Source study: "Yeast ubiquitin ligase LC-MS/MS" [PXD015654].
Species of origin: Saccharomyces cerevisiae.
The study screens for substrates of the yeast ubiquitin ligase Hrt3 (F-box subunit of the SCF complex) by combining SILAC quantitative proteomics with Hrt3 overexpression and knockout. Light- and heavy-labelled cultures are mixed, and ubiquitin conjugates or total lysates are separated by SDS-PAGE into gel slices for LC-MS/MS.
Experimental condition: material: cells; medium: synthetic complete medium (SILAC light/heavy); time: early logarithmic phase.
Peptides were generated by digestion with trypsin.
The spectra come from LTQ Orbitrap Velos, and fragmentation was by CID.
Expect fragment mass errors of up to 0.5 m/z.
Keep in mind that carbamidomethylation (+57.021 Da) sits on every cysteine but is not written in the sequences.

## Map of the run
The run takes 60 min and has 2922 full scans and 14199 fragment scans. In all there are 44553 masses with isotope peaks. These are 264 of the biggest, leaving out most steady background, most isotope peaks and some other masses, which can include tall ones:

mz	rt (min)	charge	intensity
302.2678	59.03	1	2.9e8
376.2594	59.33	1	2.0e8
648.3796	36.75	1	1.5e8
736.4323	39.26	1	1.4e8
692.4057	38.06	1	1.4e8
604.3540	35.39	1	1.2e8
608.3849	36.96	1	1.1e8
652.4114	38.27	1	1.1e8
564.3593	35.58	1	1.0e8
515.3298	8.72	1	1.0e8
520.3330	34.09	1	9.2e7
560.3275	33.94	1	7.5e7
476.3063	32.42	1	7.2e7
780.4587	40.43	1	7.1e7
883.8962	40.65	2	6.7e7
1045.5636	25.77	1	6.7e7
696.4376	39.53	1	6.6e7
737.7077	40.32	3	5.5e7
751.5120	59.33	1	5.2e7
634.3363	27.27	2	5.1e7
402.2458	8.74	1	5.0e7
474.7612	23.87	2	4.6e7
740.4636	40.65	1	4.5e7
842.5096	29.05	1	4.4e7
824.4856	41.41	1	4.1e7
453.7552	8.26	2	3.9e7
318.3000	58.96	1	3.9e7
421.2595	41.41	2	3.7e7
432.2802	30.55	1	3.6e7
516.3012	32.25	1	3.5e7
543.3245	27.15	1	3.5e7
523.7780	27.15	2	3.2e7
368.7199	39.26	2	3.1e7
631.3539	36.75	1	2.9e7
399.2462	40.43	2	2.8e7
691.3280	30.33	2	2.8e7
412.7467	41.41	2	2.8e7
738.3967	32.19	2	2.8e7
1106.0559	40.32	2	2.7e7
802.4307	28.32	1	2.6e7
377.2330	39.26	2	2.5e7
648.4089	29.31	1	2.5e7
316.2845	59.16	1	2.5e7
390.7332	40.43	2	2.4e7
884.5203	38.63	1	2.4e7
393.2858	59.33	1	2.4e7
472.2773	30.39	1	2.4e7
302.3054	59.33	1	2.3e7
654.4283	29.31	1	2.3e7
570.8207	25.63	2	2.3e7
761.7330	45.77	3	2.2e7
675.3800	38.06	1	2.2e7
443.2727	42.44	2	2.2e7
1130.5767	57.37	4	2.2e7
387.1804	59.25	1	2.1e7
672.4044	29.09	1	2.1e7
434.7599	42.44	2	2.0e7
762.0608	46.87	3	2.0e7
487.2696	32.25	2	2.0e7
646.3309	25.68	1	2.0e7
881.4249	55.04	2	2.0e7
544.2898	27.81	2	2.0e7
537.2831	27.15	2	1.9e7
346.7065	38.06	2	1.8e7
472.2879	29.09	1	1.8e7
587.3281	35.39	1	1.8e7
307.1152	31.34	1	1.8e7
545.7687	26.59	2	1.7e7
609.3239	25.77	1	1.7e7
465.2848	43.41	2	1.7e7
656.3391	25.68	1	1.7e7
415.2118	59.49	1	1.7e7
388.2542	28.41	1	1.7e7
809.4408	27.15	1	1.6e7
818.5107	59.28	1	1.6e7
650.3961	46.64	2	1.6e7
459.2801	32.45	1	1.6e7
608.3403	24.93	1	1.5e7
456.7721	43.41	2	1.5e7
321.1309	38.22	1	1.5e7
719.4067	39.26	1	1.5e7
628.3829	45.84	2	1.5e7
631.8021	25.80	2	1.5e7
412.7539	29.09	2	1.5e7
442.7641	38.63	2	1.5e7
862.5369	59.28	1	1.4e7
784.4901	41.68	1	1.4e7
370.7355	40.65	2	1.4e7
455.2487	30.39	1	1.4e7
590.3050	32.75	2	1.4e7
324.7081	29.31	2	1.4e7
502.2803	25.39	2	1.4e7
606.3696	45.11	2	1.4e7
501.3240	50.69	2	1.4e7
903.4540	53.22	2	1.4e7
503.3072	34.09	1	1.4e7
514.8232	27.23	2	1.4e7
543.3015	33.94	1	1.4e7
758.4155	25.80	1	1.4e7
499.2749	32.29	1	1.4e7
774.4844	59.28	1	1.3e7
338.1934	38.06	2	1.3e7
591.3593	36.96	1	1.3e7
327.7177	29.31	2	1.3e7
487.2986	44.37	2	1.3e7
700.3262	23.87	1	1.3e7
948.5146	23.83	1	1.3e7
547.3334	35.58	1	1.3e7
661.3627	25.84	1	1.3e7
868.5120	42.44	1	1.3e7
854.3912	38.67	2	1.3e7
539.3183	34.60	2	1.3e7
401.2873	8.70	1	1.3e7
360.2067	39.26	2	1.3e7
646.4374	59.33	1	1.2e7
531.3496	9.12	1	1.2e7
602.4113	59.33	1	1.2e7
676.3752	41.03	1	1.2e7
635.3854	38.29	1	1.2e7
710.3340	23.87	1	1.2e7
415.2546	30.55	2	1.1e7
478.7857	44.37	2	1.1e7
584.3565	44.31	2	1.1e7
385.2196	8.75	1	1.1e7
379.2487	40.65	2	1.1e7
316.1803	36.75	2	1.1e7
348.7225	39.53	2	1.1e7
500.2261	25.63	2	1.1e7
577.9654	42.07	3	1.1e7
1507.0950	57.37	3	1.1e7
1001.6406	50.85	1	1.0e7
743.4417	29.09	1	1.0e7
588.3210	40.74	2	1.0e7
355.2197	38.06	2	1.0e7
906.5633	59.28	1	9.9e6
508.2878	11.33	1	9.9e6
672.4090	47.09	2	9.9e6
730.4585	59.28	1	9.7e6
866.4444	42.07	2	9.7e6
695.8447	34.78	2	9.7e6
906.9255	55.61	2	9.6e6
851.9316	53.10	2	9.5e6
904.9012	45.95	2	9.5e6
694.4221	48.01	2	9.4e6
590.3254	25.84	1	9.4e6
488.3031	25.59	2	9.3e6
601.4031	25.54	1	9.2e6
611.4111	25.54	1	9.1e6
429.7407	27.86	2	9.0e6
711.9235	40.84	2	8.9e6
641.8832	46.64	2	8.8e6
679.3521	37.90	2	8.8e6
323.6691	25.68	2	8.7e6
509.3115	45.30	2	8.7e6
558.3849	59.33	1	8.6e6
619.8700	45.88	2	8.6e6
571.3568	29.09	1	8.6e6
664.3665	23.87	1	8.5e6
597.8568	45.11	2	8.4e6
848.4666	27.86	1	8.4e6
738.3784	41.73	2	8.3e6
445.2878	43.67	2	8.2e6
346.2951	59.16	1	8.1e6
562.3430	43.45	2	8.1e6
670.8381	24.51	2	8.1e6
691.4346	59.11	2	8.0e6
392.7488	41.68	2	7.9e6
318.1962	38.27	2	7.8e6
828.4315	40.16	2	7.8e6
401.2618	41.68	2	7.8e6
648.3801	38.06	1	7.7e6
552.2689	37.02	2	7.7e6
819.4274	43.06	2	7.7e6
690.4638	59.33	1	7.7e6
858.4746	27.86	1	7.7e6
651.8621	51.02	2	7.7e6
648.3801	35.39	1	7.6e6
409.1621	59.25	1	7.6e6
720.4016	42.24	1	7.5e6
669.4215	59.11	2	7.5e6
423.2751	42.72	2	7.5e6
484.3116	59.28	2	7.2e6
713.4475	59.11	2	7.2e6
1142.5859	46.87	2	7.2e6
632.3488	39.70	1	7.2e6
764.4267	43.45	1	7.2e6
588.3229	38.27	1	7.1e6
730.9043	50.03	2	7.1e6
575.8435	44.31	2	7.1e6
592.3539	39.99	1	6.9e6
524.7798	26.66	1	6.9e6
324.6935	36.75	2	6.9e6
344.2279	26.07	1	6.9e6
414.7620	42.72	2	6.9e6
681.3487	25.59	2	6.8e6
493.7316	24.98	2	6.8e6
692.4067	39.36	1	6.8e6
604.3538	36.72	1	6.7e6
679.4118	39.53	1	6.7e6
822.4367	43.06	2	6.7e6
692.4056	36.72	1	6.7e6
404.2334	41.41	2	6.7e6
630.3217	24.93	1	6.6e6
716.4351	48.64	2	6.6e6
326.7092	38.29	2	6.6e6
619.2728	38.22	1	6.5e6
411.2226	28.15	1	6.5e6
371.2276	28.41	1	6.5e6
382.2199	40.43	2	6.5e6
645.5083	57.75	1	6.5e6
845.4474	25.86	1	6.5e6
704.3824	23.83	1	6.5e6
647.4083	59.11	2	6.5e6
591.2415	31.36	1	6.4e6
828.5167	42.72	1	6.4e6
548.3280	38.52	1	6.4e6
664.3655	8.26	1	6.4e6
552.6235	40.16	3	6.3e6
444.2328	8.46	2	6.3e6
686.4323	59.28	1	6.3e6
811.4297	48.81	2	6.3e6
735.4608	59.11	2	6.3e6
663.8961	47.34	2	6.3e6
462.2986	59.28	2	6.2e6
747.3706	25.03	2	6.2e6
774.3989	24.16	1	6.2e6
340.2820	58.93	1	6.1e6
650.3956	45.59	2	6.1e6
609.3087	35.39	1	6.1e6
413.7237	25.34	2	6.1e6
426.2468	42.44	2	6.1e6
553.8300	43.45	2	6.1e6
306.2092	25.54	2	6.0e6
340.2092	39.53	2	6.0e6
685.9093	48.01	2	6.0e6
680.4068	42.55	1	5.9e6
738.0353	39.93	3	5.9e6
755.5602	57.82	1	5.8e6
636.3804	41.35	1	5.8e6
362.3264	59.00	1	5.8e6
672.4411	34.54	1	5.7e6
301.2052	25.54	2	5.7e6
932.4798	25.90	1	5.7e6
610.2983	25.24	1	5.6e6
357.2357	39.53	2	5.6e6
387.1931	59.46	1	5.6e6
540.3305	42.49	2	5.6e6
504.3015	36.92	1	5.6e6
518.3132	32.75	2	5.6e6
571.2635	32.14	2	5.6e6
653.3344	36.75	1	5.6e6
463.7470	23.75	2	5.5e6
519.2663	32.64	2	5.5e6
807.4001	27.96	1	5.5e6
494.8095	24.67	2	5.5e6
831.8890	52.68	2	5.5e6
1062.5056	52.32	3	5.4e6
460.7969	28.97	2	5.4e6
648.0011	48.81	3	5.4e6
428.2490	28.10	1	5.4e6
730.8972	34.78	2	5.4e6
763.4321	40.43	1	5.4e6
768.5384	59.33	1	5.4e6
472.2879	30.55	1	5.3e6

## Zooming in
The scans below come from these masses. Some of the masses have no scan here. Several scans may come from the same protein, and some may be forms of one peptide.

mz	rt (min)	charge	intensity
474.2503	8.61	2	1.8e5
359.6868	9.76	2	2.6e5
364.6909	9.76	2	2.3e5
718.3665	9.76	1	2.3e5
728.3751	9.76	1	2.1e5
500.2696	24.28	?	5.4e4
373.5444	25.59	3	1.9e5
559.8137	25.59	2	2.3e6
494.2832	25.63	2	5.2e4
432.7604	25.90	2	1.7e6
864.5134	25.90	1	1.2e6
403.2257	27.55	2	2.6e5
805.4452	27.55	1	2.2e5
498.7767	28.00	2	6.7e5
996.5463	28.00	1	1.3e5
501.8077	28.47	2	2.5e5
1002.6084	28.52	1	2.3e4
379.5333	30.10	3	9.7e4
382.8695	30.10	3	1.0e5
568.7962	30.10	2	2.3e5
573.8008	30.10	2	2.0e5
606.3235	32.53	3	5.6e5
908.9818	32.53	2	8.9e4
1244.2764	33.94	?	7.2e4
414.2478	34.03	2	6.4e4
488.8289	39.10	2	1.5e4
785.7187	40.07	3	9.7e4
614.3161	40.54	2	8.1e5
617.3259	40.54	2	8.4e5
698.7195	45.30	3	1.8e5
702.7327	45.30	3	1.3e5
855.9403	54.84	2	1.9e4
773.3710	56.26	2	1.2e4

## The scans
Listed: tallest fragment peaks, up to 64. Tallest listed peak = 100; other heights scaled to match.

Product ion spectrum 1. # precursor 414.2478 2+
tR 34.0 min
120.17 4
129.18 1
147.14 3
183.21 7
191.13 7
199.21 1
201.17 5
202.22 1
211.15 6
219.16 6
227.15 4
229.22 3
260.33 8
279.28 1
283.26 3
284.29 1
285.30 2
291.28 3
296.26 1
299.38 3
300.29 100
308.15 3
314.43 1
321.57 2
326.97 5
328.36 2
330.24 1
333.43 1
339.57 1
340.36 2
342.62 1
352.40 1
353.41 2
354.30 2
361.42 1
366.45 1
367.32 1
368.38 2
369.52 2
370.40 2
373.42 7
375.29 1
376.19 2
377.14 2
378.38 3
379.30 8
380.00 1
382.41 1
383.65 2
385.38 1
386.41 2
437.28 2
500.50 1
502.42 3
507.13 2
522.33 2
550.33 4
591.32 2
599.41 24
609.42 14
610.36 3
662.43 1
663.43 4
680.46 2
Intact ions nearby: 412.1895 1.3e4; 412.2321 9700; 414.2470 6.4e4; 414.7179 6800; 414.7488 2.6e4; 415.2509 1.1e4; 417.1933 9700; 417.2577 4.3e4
Fragment matches: no ion series assigned
Candidates, best first: no confident match

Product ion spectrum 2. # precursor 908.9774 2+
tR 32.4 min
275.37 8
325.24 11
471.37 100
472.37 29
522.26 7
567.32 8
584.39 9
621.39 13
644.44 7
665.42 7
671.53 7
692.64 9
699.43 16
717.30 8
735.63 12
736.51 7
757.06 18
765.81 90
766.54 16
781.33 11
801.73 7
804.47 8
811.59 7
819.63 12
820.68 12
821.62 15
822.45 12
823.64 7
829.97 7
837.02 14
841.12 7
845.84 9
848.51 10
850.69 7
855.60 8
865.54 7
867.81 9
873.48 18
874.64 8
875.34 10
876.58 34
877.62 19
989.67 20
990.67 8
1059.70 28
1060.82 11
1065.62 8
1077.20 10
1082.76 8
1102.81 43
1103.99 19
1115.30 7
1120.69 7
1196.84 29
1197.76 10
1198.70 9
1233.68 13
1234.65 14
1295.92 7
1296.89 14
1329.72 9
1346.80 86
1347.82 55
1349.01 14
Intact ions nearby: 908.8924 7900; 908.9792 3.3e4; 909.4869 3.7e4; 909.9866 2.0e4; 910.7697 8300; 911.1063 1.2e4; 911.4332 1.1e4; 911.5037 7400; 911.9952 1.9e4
Fragment matches: 275.37 y2 | 471.37 y4 | 472.37 y4 iso1 | 522.26 b5 | 584.39 y5 | 621.39 b6 | 717.30 y13^2 or b7-H2O | 765.81 y14^2 | 804.47 b8-H2O | 811.59 y7 | 829.97 y15^2 | 865.54 y16^2 | 1065.62 y10-NH3 | 1082.76 y10 | 1120.69 b11 | 1196.84 y11 | 1197.76 y11 iso1 | 1233.68 b12 | 1295.92 y12 | 1329.72 b13-NH3 | 1346.80 b13 | 1347.82 b13 iso1
Candidates, best first: {"SAEPHVNSSPNLIPVQK": "firm"}
Source protein: RNA-binding protein VTS1 (VTS1, Q08831)

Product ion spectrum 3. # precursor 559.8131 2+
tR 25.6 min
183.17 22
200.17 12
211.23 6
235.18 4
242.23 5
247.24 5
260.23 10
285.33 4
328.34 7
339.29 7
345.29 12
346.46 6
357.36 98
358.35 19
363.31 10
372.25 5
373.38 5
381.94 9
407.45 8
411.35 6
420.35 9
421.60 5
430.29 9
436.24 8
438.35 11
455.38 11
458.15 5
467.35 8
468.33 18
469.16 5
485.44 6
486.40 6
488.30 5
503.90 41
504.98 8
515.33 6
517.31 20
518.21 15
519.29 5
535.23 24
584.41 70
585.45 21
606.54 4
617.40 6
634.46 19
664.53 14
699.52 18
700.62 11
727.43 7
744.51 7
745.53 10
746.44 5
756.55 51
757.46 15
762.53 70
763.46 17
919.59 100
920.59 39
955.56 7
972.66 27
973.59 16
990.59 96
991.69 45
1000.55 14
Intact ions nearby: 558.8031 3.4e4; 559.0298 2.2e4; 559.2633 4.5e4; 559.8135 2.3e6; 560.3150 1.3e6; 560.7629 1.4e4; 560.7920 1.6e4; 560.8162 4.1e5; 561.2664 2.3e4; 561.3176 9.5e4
Fragment matches: 183.17 b2-NH3 | 200.17 b2 | 242.23 y2-H2O | 260.23 y2 | 339.29 y3-H2O | 345.29 b3-H2O | 357.36 y3 | 358.35 y3 iso1 | 363.31 b3 | 381.94 b7^2 | 420.35 b4 | 430.29 b8^2 | 467.35 y4-H2O | 468.33 y4-NH3 | 469.16 y4-NH3 iso1 | 485.44 y4 | 517.31 b5-H2O | 535.23 b5 | 584.41 y5 | 585.45 y5 iso1 | 617.40 b6-NH3 | 634.46 b6 | 699.52 y6 | 700.62 y6 iso1 | 744.51 b7-H2O | 745.53 b7-NH3 | 746.44 b7-NH3 iso1 | 756.55 y7 | 757.46 y7 iso1 | 762.53 b7 | 763.46 b7 iso1 | 919.59 y8 | 920.59 y8 iso1 | 955.56 b9-NH3 | 972.66 b9 | 990.59 y9 | 991.69 y9 iso1
Candidates, best first: {"KAYGDVQPLK": "firm"}
Source protein: Adenosylhomocysteinase (SAH1, P39954)

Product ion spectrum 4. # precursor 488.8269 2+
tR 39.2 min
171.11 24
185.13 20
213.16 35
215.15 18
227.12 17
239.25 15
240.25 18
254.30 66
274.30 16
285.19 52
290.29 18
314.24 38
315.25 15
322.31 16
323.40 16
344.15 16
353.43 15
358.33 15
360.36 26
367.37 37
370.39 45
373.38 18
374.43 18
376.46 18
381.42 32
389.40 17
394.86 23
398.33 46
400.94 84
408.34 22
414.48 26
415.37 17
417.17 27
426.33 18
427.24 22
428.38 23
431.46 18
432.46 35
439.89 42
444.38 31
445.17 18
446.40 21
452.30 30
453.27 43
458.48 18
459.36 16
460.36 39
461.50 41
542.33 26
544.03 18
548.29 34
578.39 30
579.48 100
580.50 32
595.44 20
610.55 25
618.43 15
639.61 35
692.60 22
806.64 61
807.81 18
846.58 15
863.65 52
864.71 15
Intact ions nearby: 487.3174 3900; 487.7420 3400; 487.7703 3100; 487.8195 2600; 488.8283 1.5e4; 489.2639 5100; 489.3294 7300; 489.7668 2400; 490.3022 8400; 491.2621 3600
Fragment matches: 171.11 b2 | 254.30 y2 | 285.19 b3 | 290.29 y5^2 | 367.37 y3 | 398.33 b4 | 432.46 y8^2 | 579.48 y5 | 580.50 y5 iso1 | 610.55 b6 | 692.60 y6 | 806.64 y7 | 807.81 y7 iso1 | 846.58 y8-NH3 | 863.65 y8 | 864.71 y8 iso1
Candidates, best first: {"IGNLIVLTK[Label:13C(6)]": "firm"}
Source protein: Suppressor protein MPT5 (MPT5, P39016)

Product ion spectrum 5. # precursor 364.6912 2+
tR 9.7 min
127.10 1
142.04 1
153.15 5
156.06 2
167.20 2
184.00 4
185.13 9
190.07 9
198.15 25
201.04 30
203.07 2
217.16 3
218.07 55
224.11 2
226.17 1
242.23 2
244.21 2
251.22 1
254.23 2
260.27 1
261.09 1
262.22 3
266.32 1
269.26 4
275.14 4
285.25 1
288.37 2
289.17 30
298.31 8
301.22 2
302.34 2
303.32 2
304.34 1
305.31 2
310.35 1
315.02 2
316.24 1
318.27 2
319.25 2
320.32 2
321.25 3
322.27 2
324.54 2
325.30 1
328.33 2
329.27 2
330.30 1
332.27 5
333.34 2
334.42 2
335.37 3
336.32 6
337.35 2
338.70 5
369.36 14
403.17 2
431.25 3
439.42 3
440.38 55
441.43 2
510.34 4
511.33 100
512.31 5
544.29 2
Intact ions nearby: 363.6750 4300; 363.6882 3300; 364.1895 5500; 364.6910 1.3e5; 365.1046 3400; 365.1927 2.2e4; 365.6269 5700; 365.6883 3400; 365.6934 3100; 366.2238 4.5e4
Fragment matches: 167.20 y1-H2O | 185.13 y1 | 190.07 a2 | 218.07 b2 | 289.17 b3 | 298.31 y2 | 369.36 y3 | 431.25 b5 | 440.38 y4 | 441.43 y4 iso1 | 511.33 y5 | 512.31 y5 iso1
Candidates, best first: {"GCAAALR[Label:13C(6)15N(4)]": "firm"}
Source protein: Adenosylhomocysteinase (SAH1, P39954)

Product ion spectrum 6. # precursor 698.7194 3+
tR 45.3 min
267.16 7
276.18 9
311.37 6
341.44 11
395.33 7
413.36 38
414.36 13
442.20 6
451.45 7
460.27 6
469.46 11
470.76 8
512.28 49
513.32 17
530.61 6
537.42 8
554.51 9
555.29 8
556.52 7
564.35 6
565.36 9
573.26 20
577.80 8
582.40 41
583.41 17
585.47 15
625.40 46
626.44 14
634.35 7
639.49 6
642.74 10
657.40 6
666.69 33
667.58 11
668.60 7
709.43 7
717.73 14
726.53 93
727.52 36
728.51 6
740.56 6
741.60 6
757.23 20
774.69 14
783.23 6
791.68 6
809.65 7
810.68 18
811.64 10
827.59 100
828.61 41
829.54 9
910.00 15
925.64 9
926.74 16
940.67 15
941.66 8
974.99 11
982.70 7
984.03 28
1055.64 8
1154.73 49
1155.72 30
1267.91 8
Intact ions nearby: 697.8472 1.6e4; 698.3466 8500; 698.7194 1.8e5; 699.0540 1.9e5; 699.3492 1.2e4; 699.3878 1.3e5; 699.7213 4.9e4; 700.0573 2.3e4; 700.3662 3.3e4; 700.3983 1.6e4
Fragment matches: 276.18 y2 | 395.33 y3-H2O | 413.36 y3 | 414.36 y3 iso1 | 451.45 b4-H2O | 469.46 b4 | 512.28 y4 | 513.32 y4 iso1 | 554.51 a5 | 577.80 b11^2 | 582.40 b5 | 583.41 b5 iso1 | 585.47 y11^2 | 625.40 y5 | 626.44 y5 iso1 | 642.74 y12^2 | 709.43 y6-NH3 | 726.53 y6 | 727.52 y6 iso1 | 757.23 y14^2 | 783.23 b15-H2O^2 | 809.65 y7-H2O | 810.68 b7 | 811.64 b7 iso1 | 827.59 y7 | 828.61 y7 iso1 | 910.00 b17^2 | 925.64 b8 | 940.67 y8 | 941.66 y8 iso1 | 982.70 b9 | 1055.64 y9 | 1154.73 b11 | 1155.72 b11 iso1 | 1267.91 b12
Candidates, best first: {"KLNLILDDGGDLTTLVHEK": "firm"}
Source protein: Adenosylhomocysteinase (SAH1, P39954)

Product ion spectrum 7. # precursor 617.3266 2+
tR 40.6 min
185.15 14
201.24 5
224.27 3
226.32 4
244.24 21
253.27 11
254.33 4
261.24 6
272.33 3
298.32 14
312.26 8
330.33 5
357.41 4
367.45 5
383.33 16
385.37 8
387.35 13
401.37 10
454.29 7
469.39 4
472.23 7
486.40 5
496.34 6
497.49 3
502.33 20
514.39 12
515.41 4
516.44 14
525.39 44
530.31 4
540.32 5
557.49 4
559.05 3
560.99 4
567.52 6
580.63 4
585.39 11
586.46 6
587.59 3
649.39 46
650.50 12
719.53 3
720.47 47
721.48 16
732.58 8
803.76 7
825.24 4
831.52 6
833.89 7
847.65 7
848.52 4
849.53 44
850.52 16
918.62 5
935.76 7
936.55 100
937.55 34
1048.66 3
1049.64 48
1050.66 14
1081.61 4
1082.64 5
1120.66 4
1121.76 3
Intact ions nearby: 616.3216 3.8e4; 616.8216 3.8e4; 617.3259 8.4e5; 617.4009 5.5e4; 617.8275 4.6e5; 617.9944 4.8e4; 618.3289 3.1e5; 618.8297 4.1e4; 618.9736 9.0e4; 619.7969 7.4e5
Fragment matches: 185.15 b2 | 224.27 y2 | 298.32 b3 | 357.41 a4 | 367.45 b4-H2O | 385.37 b4 | 387.35 y3 | 486.40 a5 | 496.34 b5-H2O | 502.33 y4 | 514.39 b5 | 515.41 b5 iso1 | 516.44 y9-H2O^2 | 525.39 y9^2 | 560.99 y10^2 | 567.52 b6-H2O | 585.39 b6 | 649.39 y5 | 650.50 y5 iso1 | 720.47 y6 | 721.48 y6 iso1 | 732.58 b7 | 831.52 y7-H2O | 847.65 b8 | 848.52 b8 iso1 | 849.53 y7 | 850.52 y7 iso1 | 918.62 y8-H2O | 936.55 y8 | 937.55 y8 iso1 | 1049.64 y9 | 1050.66 y9 iso1 | 1081.61 b10 | 1120.66 y10 | 1121.76 y10 iso1
Candidates, best first: {"LAISEAFDYAK[Label:13C(6)]": "firm"}
Source protein: Low specificity L-threonine aldolase (GLY1, P37303)

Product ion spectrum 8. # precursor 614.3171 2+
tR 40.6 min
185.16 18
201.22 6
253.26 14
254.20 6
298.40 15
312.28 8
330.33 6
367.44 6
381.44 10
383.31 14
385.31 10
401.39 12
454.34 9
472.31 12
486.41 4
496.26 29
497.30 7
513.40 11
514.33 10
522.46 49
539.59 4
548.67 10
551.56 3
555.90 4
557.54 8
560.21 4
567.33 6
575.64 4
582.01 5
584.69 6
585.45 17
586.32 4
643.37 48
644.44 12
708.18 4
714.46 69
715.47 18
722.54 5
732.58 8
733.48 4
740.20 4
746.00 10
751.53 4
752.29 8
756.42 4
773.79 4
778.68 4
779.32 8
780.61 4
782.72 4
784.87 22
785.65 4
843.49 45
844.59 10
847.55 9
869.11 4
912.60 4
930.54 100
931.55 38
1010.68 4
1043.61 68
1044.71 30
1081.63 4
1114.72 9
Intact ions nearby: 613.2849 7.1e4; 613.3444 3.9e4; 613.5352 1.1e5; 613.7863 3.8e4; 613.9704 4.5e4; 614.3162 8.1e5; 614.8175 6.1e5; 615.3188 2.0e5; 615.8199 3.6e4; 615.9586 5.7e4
Against scan 7, this peptide measures about 6.02 Da lighter. Shared peaks include that scan's b2, b3, b4, b6, b7, b8 and b10. Moved by the same mass: scan 7's y3 to 381.44, y4 to 496.26, y5 to 643.37, y6 to 714.46, y7 to 843.49.
Fragment matches: 185.16 b2 | 201.22 y2-NH3 | 298.40 b3 | 367.44 b4-H2O | 381.44 y3 | 385.31 b4 | 486.41 a5 | 496.26 y4 | 497.30 y4 iso1 | 513.40 y9-H2O^2 | 522.46 y9^2 | 567.33 b6-H2O | 585.45 b6 | 586.32 b6 iso1 | 643.37 y5 | 644.44 y5 iso1 | 714.46 y6 | 715.47 y6 iso1 | 732.58 b7 | 733.48 b7 iso1 | 843.49 y7 | 844.59 y7 iso1 | 847.55 b8 | 912.60 y8-H2O | 930.54 y8 | 931.55 y8 iso1 | 1010.68 b9 | 1043.61 y9 | 1044.71 y9 iso1 | 1081.63 b10 | 1114.72 y10
Candidates, best first: {"LAISEAFDYAK": "firm"}
Source protein: Low specificity L-threonine aldolase (GLY1, P37303)

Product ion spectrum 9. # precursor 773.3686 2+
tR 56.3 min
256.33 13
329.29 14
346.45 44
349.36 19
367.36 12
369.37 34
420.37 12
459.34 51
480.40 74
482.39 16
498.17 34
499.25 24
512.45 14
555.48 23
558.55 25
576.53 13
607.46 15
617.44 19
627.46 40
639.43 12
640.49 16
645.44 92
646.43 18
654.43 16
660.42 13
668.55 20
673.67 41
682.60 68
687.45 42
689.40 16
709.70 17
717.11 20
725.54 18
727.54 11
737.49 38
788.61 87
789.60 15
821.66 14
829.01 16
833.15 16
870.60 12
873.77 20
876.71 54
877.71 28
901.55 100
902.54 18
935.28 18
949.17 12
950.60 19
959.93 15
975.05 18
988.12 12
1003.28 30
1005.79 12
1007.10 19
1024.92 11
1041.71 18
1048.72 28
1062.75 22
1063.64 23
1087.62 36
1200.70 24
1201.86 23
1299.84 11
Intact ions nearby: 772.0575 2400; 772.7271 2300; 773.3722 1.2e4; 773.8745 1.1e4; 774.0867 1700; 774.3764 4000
Fragment matches: 329.29 y3-NH3 | 346.45 y3 | 349.36 b4-H2O | 367.36 b4 | 459.34 y4 | 480.40 b5-H2O | 498.17 b5 | 558.55 y5 | 617.44 a6 | 627.46 b6-H2O | 645.44 b6 | 646.43 b6 iso1 | 673.67 y6 | 682.60 y12^2 | 788.61 y7 | 789.60 y7 iso1 | 901.55 y8 | 902.54 y8 iso1 | 1048.72 y9 | 1087.62 b10 | 1200.70 b11 | 1201.86 b11 iso1
Candidates, best first: {"[Gln->pyro-Glu]-QAPSMFLDDVLNGR": "firm"}
Source protein: Vacuolar membrane protein YNL058C (YNL058C, P53947) (or a close relative)

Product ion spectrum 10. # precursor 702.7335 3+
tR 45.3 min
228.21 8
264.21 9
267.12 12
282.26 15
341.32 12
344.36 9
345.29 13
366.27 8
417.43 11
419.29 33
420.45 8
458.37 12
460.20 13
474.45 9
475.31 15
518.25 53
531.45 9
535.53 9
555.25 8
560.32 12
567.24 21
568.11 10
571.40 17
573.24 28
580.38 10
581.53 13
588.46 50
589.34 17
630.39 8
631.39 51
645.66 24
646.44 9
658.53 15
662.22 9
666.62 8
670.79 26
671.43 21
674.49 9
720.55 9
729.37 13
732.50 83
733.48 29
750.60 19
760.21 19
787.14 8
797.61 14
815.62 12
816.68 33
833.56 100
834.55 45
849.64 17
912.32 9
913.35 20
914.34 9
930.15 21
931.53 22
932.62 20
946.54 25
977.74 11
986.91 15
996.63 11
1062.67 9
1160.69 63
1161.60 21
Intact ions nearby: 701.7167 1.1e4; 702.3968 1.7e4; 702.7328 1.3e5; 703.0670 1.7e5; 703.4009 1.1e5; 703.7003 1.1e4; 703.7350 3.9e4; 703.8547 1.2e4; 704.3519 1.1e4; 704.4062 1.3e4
Fragment matches: 264.21 y2-H2O | 282.26 y2 | 345.29 b3-NH3 | 417.43 y7^2 | 419.29 y3 | 420.45 y3 iso1 | 458.37 b4-NH3 | 475.31 b4 | 518.25 y4 | 531.45 y9^2 | 571.40 b5-NH3 | 588.46 b5 or y11^2 | 631.39 y5 | 732.50 y6 | 733.48 y6 iso1 | 760.21 y14^2 | 816.68 y15^2 | 833.56 y7 | 834.55 y7 iso1 | 913.35 b17^2 | 930.15 y17^2 | 931.53 b8 | 946.54 y8 | 977.74 b18^2 or y18-H2O^2 | 986.91 y18^2 | 1160.69 b11 | 1161.60 b11 iso1
Candidates, best first: {"K[Label:13C(6)]LNLILDDGGDLTTLVHEK[Label:13C(6)]": "firm"}
Source protein: Adenosylhomocysteinase (SAH1, P39954)

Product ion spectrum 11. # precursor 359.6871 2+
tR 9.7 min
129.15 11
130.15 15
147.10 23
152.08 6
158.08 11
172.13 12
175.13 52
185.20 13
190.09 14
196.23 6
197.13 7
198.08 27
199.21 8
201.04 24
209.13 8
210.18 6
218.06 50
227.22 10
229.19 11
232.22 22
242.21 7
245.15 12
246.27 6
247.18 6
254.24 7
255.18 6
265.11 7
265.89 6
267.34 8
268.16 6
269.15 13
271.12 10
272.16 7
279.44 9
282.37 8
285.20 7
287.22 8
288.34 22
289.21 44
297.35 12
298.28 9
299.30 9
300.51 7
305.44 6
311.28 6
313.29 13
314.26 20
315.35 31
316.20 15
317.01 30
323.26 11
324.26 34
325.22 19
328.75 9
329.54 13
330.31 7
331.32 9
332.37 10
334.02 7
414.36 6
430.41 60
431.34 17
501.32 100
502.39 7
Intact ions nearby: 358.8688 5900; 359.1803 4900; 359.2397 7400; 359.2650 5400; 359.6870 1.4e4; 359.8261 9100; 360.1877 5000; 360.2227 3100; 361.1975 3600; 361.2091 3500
Against scan 5, the neutral mass is about 10.01 Da lighter. Shared peaks include scan 5's b2 and b3. Moved by the same mass: scan 5's y1 to 175.13, y2 to 288.34, y4 to 430.41, y5 to 501.32.
Fragment matches: 175.13 y1 | 190.09 a2 | 218.06 b2 | 271.12 b3-H2O | 288.34 y2 | 289.21 b3 | 430.41 y4 | 501.32 y5 | 502.39 y5 iso1
Candidates, best first: {"GCAAALR": "good"}
Source protein: Adenosylhomocysteinase (SAH1, P39954)

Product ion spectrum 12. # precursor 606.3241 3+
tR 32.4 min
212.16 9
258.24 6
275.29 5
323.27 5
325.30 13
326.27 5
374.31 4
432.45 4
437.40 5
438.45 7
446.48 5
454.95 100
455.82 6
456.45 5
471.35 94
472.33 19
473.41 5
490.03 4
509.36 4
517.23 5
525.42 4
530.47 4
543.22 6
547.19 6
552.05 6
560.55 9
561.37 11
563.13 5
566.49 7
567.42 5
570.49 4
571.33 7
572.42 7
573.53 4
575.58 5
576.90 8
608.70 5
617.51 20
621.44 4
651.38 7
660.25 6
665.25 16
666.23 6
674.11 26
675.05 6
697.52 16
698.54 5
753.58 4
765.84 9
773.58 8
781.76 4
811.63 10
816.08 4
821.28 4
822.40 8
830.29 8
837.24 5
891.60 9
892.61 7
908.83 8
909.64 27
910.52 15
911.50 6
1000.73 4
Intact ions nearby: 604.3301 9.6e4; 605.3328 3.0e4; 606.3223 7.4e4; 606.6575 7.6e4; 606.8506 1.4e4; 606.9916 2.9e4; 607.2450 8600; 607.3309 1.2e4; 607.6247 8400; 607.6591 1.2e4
The same neutral mass as scan 2, at another charge and at about the same time. Shared peaks include scan 2's b6, y2, y4, y7, y14^2 and y15^2.
Fragment matches: 258.24 y2-NH3 | 275.29 y2 | 374.31 y3 | 454.95 y8^2 | 471.35 y4 | 472.33 y4 iso1 | 566.49 y5-H2O | 617.51 b12^2 | 621.44 b6 | 674.11 b13^2 | 697.52 y6 | 698.54 y6 iso1 | 765.84 y14^2 | 811.63 y7 | 822.40 b8 | 830.29 y15^2 | 891.60 y8-NH3 or b9-H2O | 908.83 y8 | 909.64 b9 | 910.52 b9 iso1
Candidates, best first: {"SAEPHVNSSPNLIPVQK": "firm"}
Source protein: RNA-binding protein VTS1 (VTS1, Q08831)

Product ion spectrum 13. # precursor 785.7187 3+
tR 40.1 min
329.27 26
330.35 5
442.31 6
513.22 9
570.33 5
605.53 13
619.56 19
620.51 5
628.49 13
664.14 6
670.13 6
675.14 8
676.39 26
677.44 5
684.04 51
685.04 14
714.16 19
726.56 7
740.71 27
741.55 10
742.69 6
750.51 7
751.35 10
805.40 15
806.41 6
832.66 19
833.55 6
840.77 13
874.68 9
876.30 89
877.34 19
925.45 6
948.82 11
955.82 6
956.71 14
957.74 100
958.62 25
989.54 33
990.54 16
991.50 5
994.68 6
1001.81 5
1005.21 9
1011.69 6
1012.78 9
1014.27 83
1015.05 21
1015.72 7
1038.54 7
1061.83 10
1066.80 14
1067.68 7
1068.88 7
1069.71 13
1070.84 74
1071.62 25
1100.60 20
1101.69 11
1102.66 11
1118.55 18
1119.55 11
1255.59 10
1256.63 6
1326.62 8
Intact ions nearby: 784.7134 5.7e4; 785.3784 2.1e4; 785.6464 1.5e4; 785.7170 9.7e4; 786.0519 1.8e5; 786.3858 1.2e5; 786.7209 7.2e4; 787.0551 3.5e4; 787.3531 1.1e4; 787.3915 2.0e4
Fragment matches: 329.27 b3 | 442.31 b4 | 513.22 y4 | 619.56 b11^2 or y10-H2O^2 | 628.49 y10^2 | 664.14 y11^2 | 676.39 y5 | 677.44 y5 iso1 | 684.04 b12^2 | 714.16 y18^3 | 740.71 b13^2 | 805.40 y6 | 806.41 y6 iso1 | 832.66 y14^2 | 840.77 b15^2 | 876.30 y7 or y15^2 | 957.74 y16^2 | 989.54 y8 | 990.54 y8 iso1 | 1005.21 y17-H2O^2 | 1014.27 y17^2 | 1066.80 b18^2 | 1070.84 y18^2 | 1100.60 b10 | 1101.69 b10 iso1 | 1118.55 y9 | 1119.55 y9 iso1 | 1255.59 y10 | 1256.63 y10 iso1 | 1326.62 y11
Candidates, best first: {"SQLLYSHSLAHELAEYCEAK[Label:13C(6)]": "firm"}
Source protein: Low specificity L-threonine aldolase (GLY1, P37303)

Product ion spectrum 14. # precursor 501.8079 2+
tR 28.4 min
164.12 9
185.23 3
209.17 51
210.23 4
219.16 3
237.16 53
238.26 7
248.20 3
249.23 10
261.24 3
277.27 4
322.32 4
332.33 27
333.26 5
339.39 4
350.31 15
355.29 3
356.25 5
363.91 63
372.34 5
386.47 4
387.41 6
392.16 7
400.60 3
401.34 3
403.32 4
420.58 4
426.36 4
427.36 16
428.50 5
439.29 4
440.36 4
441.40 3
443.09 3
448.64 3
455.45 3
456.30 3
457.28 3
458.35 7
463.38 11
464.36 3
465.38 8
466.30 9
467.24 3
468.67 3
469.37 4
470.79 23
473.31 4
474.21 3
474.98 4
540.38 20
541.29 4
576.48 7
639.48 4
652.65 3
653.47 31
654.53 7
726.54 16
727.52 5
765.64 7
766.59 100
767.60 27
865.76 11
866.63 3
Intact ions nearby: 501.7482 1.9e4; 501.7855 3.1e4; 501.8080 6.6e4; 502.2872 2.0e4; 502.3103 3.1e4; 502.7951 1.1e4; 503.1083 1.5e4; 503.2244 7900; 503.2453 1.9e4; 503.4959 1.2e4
Fragment matches: 185.23 y1 | 209.17 a2 | 219.16 b2-H2O | 237.16 b2 | 322.32 a3 | 332.33 b3-H2O | 350.31 b3 | 356.25 y3 | 427.36 y4 | 428.50 y4 iso1 | 463.38 b4 | 464.36 b4 iso1 | 540.38 y5 | 541.29 y5 iso1 | 576.48 b5 | 653.47 y6 | 654.53 y6 iso1 | 766.59 y7 | 767.60 y7 iso1 | 865.76 y8 | 866.63 y8 iso1
Candidates, best first: {"HVILLANGR[Label:13C(6)15N(4)]": "firm"}
Source protein: Adenosylhomocysteinase (SAH1, P39954)

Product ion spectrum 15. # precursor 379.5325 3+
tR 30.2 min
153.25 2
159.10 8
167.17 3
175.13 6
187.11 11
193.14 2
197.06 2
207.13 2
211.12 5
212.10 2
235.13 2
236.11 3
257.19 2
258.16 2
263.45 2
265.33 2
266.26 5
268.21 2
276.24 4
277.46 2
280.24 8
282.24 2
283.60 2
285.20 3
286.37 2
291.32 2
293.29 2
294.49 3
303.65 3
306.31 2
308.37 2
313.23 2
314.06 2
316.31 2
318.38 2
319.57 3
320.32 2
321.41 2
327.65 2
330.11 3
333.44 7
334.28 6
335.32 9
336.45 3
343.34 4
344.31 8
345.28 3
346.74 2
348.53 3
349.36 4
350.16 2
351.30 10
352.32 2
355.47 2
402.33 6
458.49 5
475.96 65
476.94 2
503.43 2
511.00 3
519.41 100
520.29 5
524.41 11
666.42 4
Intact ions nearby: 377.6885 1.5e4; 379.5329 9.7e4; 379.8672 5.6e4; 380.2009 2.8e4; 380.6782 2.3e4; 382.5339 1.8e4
Fragment matches: 175.13 y1 | 187.11 b2 | 276.24 y2 | 402.33 y6^2 | 475.96 y7^2 | 503.43 y4 | 519.41 y8^2 | 666.42 y5
Candidates, best first: {"VSFHYQVTR": "firm"}
Source protein: Low specificity L-threonine aldolase (GLY1, P37303)

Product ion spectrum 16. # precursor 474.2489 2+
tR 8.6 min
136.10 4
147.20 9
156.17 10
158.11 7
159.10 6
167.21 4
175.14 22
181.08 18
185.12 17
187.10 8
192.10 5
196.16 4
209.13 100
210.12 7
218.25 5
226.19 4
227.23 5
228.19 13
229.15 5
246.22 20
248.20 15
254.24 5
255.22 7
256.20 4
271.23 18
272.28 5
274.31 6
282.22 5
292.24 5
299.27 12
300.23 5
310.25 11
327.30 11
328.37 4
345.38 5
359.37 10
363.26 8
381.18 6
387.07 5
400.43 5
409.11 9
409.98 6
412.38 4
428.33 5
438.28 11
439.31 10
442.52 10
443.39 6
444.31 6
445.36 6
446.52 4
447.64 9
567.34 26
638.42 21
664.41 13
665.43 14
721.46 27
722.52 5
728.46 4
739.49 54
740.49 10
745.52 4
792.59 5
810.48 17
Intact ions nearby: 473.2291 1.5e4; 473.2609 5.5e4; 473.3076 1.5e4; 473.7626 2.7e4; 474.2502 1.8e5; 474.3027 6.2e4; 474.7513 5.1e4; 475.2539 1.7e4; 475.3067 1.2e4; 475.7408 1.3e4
Fragment matches: 167.21 y1-H2O | 181.08 a2 | 185.12 y1 | 209.13 b2 | 292.24 b3-H2O | 300.23 y2 | 310.25 b3 | 363.26 b4-H2O | 381.18 b4 | 567.34 y5 | 638.42 y6 | 721.46 y7-H2O | 722.52 y7-H2O iso1 | 739.49 y7 | 740.49 y7 iso1 | 810.48 y8
Candidates, best first: {"HATAPAVDR[Label:13C(6)15N(4)]": "firm"}
Source protein: Protein SNA3 (SNA3, P14359)

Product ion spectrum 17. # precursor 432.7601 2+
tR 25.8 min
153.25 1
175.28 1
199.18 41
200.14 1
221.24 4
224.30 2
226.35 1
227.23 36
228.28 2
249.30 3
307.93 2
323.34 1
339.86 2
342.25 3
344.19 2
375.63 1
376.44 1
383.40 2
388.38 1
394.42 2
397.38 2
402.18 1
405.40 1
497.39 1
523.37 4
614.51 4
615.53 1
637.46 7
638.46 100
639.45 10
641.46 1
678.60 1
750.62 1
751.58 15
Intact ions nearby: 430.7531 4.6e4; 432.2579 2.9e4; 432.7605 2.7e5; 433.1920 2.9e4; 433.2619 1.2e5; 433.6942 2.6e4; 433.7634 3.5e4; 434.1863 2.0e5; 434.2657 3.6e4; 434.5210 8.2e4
Fragment matches: 153.25 y1 | 199.18 a2 | 224.30 y2 | 227.23 b2 | 323.34 y3 | 342.25 b3 | 394.42 y4 | 523.37 y5 | 638.46 y6 | 639.45 y6 iso1 | 641.46 b6 | 751.58 y7
Candidates, best first: {"ILDEAVAK[Label:13C(6)]": "firm"}
Source protein: Adenosylhomocysteinase (SAH1, P39954)

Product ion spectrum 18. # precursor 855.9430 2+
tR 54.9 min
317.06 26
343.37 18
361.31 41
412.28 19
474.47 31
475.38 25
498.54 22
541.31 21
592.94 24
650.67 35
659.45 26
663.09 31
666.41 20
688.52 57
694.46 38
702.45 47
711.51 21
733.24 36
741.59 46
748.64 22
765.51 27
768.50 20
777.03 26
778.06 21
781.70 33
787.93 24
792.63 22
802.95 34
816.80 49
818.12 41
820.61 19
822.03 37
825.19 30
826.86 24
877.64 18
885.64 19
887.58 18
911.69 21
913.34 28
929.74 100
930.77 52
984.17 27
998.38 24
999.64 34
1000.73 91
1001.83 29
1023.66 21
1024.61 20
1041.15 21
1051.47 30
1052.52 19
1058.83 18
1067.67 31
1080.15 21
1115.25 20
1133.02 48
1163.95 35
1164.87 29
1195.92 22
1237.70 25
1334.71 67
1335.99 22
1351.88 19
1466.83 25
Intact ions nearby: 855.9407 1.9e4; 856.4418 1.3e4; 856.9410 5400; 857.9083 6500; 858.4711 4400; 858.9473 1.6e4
Fragment matches: 343.37 y3-H2O | 361.31 y3 | 474.47 y4 | 688.52 y6 | 694.46 b6-NH3 | 711.51 b6 | 741.59 y13^2 | 765.51 b7-NH3 | 816.80 y7 | 911.69 y8-H2O | 929.74 y8 | 930.77 y8 iso1 | 1000.73 y9 | 1001.83 y9 iso1 | 1023.66 b9 | 1163.95 y10 | 1164.87 y10 iso1 | 1237.70 b11 | 1334.71 y12
Candidates, best first: {"DNFGNYALQTLLDVK": "firm"}
Source protein: Suppressor protein MPT5 (MPT5, P39016)

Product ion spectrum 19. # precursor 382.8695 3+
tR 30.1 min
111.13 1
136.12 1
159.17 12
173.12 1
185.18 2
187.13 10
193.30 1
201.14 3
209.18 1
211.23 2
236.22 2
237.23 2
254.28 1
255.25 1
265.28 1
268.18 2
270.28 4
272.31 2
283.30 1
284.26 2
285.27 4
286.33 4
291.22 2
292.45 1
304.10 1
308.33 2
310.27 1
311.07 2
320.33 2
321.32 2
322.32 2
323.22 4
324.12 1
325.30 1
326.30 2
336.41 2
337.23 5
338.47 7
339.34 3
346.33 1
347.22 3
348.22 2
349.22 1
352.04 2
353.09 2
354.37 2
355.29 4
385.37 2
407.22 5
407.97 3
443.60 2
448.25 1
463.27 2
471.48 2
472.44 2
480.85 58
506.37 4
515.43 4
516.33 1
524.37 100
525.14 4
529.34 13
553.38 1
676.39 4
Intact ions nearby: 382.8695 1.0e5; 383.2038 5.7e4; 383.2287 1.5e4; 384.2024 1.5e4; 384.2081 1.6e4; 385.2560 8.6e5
Compared with scan 15, this peptide measures about 10.01 Da heavier. The peaks in common include scan 15's b2. Shifted by that mass, divided by the ion's charge: scan 15's y1 to 185.18, y2 to 286.33, y5 to 676.39, y6^2 to 407.22, y7^2 to 480.85.
Fragment matches: 159.17 a2 | 185.18 y1 | 187.13 b2 | 286.33 y2 | 407.22 y6^2 | 480.85 y7^2 | 524.37 y8^2 | 676.39 y5
Candidates, best first: {"VSFHYQVTR[Label:13C(6)15N(4)]": "firm"}
Source protein: Low specificity L-threonine aldolase (GLY1, P37303)

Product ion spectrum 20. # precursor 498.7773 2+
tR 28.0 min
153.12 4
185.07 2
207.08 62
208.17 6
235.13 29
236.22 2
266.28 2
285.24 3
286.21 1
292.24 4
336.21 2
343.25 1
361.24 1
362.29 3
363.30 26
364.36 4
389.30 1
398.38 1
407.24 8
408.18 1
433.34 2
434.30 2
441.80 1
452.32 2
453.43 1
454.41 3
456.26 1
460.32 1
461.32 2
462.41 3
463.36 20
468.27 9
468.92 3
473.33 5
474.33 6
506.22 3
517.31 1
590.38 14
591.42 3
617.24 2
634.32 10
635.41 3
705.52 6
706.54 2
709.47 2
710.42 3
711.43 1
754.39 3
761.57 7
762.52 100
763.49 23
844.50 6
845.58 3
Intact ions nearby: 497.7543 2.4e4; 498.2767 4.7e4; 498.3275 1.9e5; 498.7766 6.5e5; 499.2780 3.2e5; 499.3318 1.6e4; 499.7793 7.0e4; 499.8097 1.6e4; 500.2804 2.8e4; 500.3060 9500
Fragment matches: 153.12 y1 | 207.08 a2 | 235.13 b2 | 266.28 y2 | 292.24 b3 | 363.30 y3 | 364.36 y3 iso1 | 407.24 b4 | 408.18 b4 iso1 | 463.36 y8^2 | 473.33 y4-H2O | 474.33 y4-NH3 | 506.22 b5 | 590.38 y5 | 591.42 y5 iso1 | 617.24 b6-NH3 | 634.32 b6 | 635.41 b6 iso1 | 705.52 y6 | 706.54 y6 iso1 | 762.52 y7 | 763.49 y7 iso1 | 844.50 b8 | 845.58 b8 iso1
Candidates, best first: {"AYGDVQPLK[Label:13C(6)]": "firm"}
Source protein: Adenosylhomocysteinase (SAH1, P39954)

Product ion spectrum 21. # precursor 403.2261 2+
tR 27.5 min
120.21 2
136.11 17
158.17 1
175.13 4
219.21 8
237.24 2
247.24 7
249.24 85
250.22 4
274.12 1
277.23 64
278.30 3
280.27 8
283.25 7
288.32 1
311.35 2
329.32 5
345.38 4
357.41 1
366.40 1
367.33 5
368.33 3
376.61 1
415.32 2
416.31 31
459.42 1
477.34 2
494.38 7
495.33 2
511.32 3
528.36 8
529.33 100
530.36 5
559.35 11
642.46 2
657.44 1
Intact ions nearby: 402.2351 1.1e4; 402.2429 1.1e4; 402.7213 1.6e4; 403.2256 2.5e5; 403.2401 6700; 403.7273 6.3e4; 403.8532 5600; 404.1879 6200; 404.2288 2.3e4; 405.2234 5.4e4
Fragment matches: 249.24 a2 | 277.23 b2 | 329.32 y3 | 416.31 y4 | 477.34 b4 | 511.32 y5-H2O | 529.33 y5 | 530.36 y5 iso1
Candidates, best first: {"YLLSSGR[Label:13C(6)15N(4)]": "firm"}
Source protein: Adenosylhomocysteinase (SAH1, P39954)

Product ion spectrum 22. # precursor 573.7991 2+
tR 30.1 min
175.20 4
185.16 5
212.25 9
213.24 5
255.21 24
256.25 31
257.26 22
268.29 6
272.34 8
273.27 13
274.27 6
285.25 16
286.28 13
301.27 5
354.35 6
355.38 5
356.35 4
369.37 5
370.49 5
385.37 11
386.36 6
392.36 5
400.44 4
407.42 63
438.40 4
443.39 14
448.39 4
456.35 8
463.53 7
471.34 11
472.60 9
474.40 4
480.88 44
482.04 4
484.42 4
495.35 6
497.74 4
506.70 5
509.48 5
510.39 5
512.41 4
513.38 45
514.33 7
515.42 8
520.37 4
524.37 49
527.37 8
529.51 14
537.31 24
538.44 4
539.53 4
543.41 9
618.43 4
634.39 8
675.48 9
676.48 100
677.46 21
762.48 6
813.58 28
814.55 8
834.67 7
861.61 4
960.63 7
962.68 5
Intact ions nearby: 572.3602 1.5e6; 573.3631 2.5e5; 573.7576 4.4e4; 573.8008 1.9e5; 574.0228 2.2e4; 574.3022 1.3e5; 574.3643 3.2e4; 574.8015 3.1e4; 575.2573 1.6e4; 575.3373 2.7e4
The same neutral mass as scan 19, at another charge and at about the same time. Shared peaks include scan 19's y1, y2, y5, y6^2, y7^2 and y8^2.
Fragment matches: 185.16 y1 | 268.29 y2-H2O | 286.28 y2 | 385.37 y3 | 407.42 y6^2 | 471.34 b4 | 480.88 y7^2 | 495.35 y4-H2O | 513.38 y4 | 514.33 y4 iso1 | 515.42 y8-H2O^2 | 524.37 y8^2 | 634.39 b5 | 676.48 y5 | 677.46 y5 iso1 | 762.48 b6 | 813.58 y6 | 814.55 y6 iso1 | 861.61 b7 | 960.63 y7 | 962.68 b8
Candidates, best first: {"VSFHYQVTR[Label:13C(6)15N(4)]": "firm"}
Source protein: Low specificity L-threonine aldolase (GLY1, P37303)

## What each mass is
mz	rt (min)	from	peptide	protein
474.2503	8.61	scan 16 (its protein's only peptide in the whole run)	HATAPAVDR[Label:13C(6)15N(4)]	SNA3 (rests on one peptide)
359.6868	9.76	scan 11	GCAAALR	SAH1
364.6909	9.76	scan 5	GCAAALR[Label:13C(6)15N(4)]	SAH1
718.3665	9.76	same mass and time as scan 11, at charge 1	GCAAALR	SAH1
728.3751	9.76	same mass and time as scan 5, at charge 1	GCAAALR[Label:13C(6)15N(4)]	SAH1
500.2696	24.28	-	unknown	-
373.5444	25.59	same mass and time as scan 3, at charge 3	KAYGDVQPLK	SAH1
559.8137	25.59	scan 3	KAYGDVQPLK	SAH1
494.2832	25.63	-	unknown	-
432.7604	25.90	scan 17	ILDEAVAK[Label:13C(6)]	SAH1
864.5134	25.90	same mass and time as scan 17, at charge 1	ILDEAVAK[Label:13C(6)]	SAH1
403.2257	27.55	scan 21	YLLSSGR[Label:13C(6)15N(4)]	SAH1
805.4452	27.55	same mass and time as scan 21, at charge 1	YLLSSGR[Label:13C(6)15N(4)]	SAH1
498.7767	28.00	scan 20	AYGDVQPLK[Label:13C(6)]	SAH1
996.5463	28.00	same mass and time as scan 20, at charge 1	AYGDVQPLK[Label:13C(6)]	SAH1
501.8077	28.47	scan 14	HVILLANGR[Label:13C(6)15N(4)]	SAH1
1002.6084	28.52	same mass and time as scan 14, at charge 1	HVILLANGR[Label:13C(6)15N(4)]	SAH1
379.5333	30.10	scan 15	VSFHYQVTR	GLY1
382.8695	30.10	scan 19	VSFHYQVTR[Label:13C(6)15N(4)]	GLY1
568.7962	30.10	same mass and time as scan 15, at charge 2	VSFHYQVTR	GLY1
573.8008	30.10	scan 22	VSFHYQVTR[Label:13C(6)15N(4)]	GLY1
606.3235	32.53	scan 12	SAEPHVNSSPNLIPVQK	VTS1
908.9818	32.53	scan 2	SAEPHVNSSPNLIPVQK	VTS1
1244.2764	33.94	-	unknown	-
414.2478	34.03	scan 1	unknown	-
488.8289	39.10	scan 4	IGNLIVLTK[Label:13C(6)]	MPT5
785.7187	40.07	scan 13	SQLLYSHSLAHELAEYCEAK[Label:13C(6)]	GLY1
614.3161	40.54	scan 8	LAISEAFDYAK	GLY1
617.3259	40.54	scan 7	LAISEAFDYAK[Label:13C(6)]	GLY1
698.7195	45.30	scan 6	KLNLILDDGGDLTTLVHEK	SAH1
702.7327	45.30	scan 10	K[Label:13C(6)]LNLILDDGGDLTTLVHEK[Label:13C(6)]	SAH1
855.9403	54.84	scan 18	DNFGNYALQTLLDVK	MPT5
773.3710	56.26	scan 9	[Gln->pyro-Glu]-QAPSMFLDDVLNGR	YNL058C (or a close relative)

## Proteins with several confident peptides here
- Scans 3, 5, 6, 10, 11, 14, 17, 20 and 21: 7 peptides of Adenosylhomocysteinase (SAH1, P39954). These scans cover residues 38-47, 127-145, 230-236, 331-346 and 406-413 of its 449 residues.
- Scans 4 and 18: 2 peptides of Suppressor protein MPT5 (MPT5, P39016). These scans cover residues 515-529 and 565-573 of its 859 residues.
- Scans 7, 8, 13, 15, 19 and 22: 3 peptides of Low specificity L-threonine aldolase (GLY1, P37303). These scans cover residues 264-283, 326-334 and 342-352 of its 387 residues.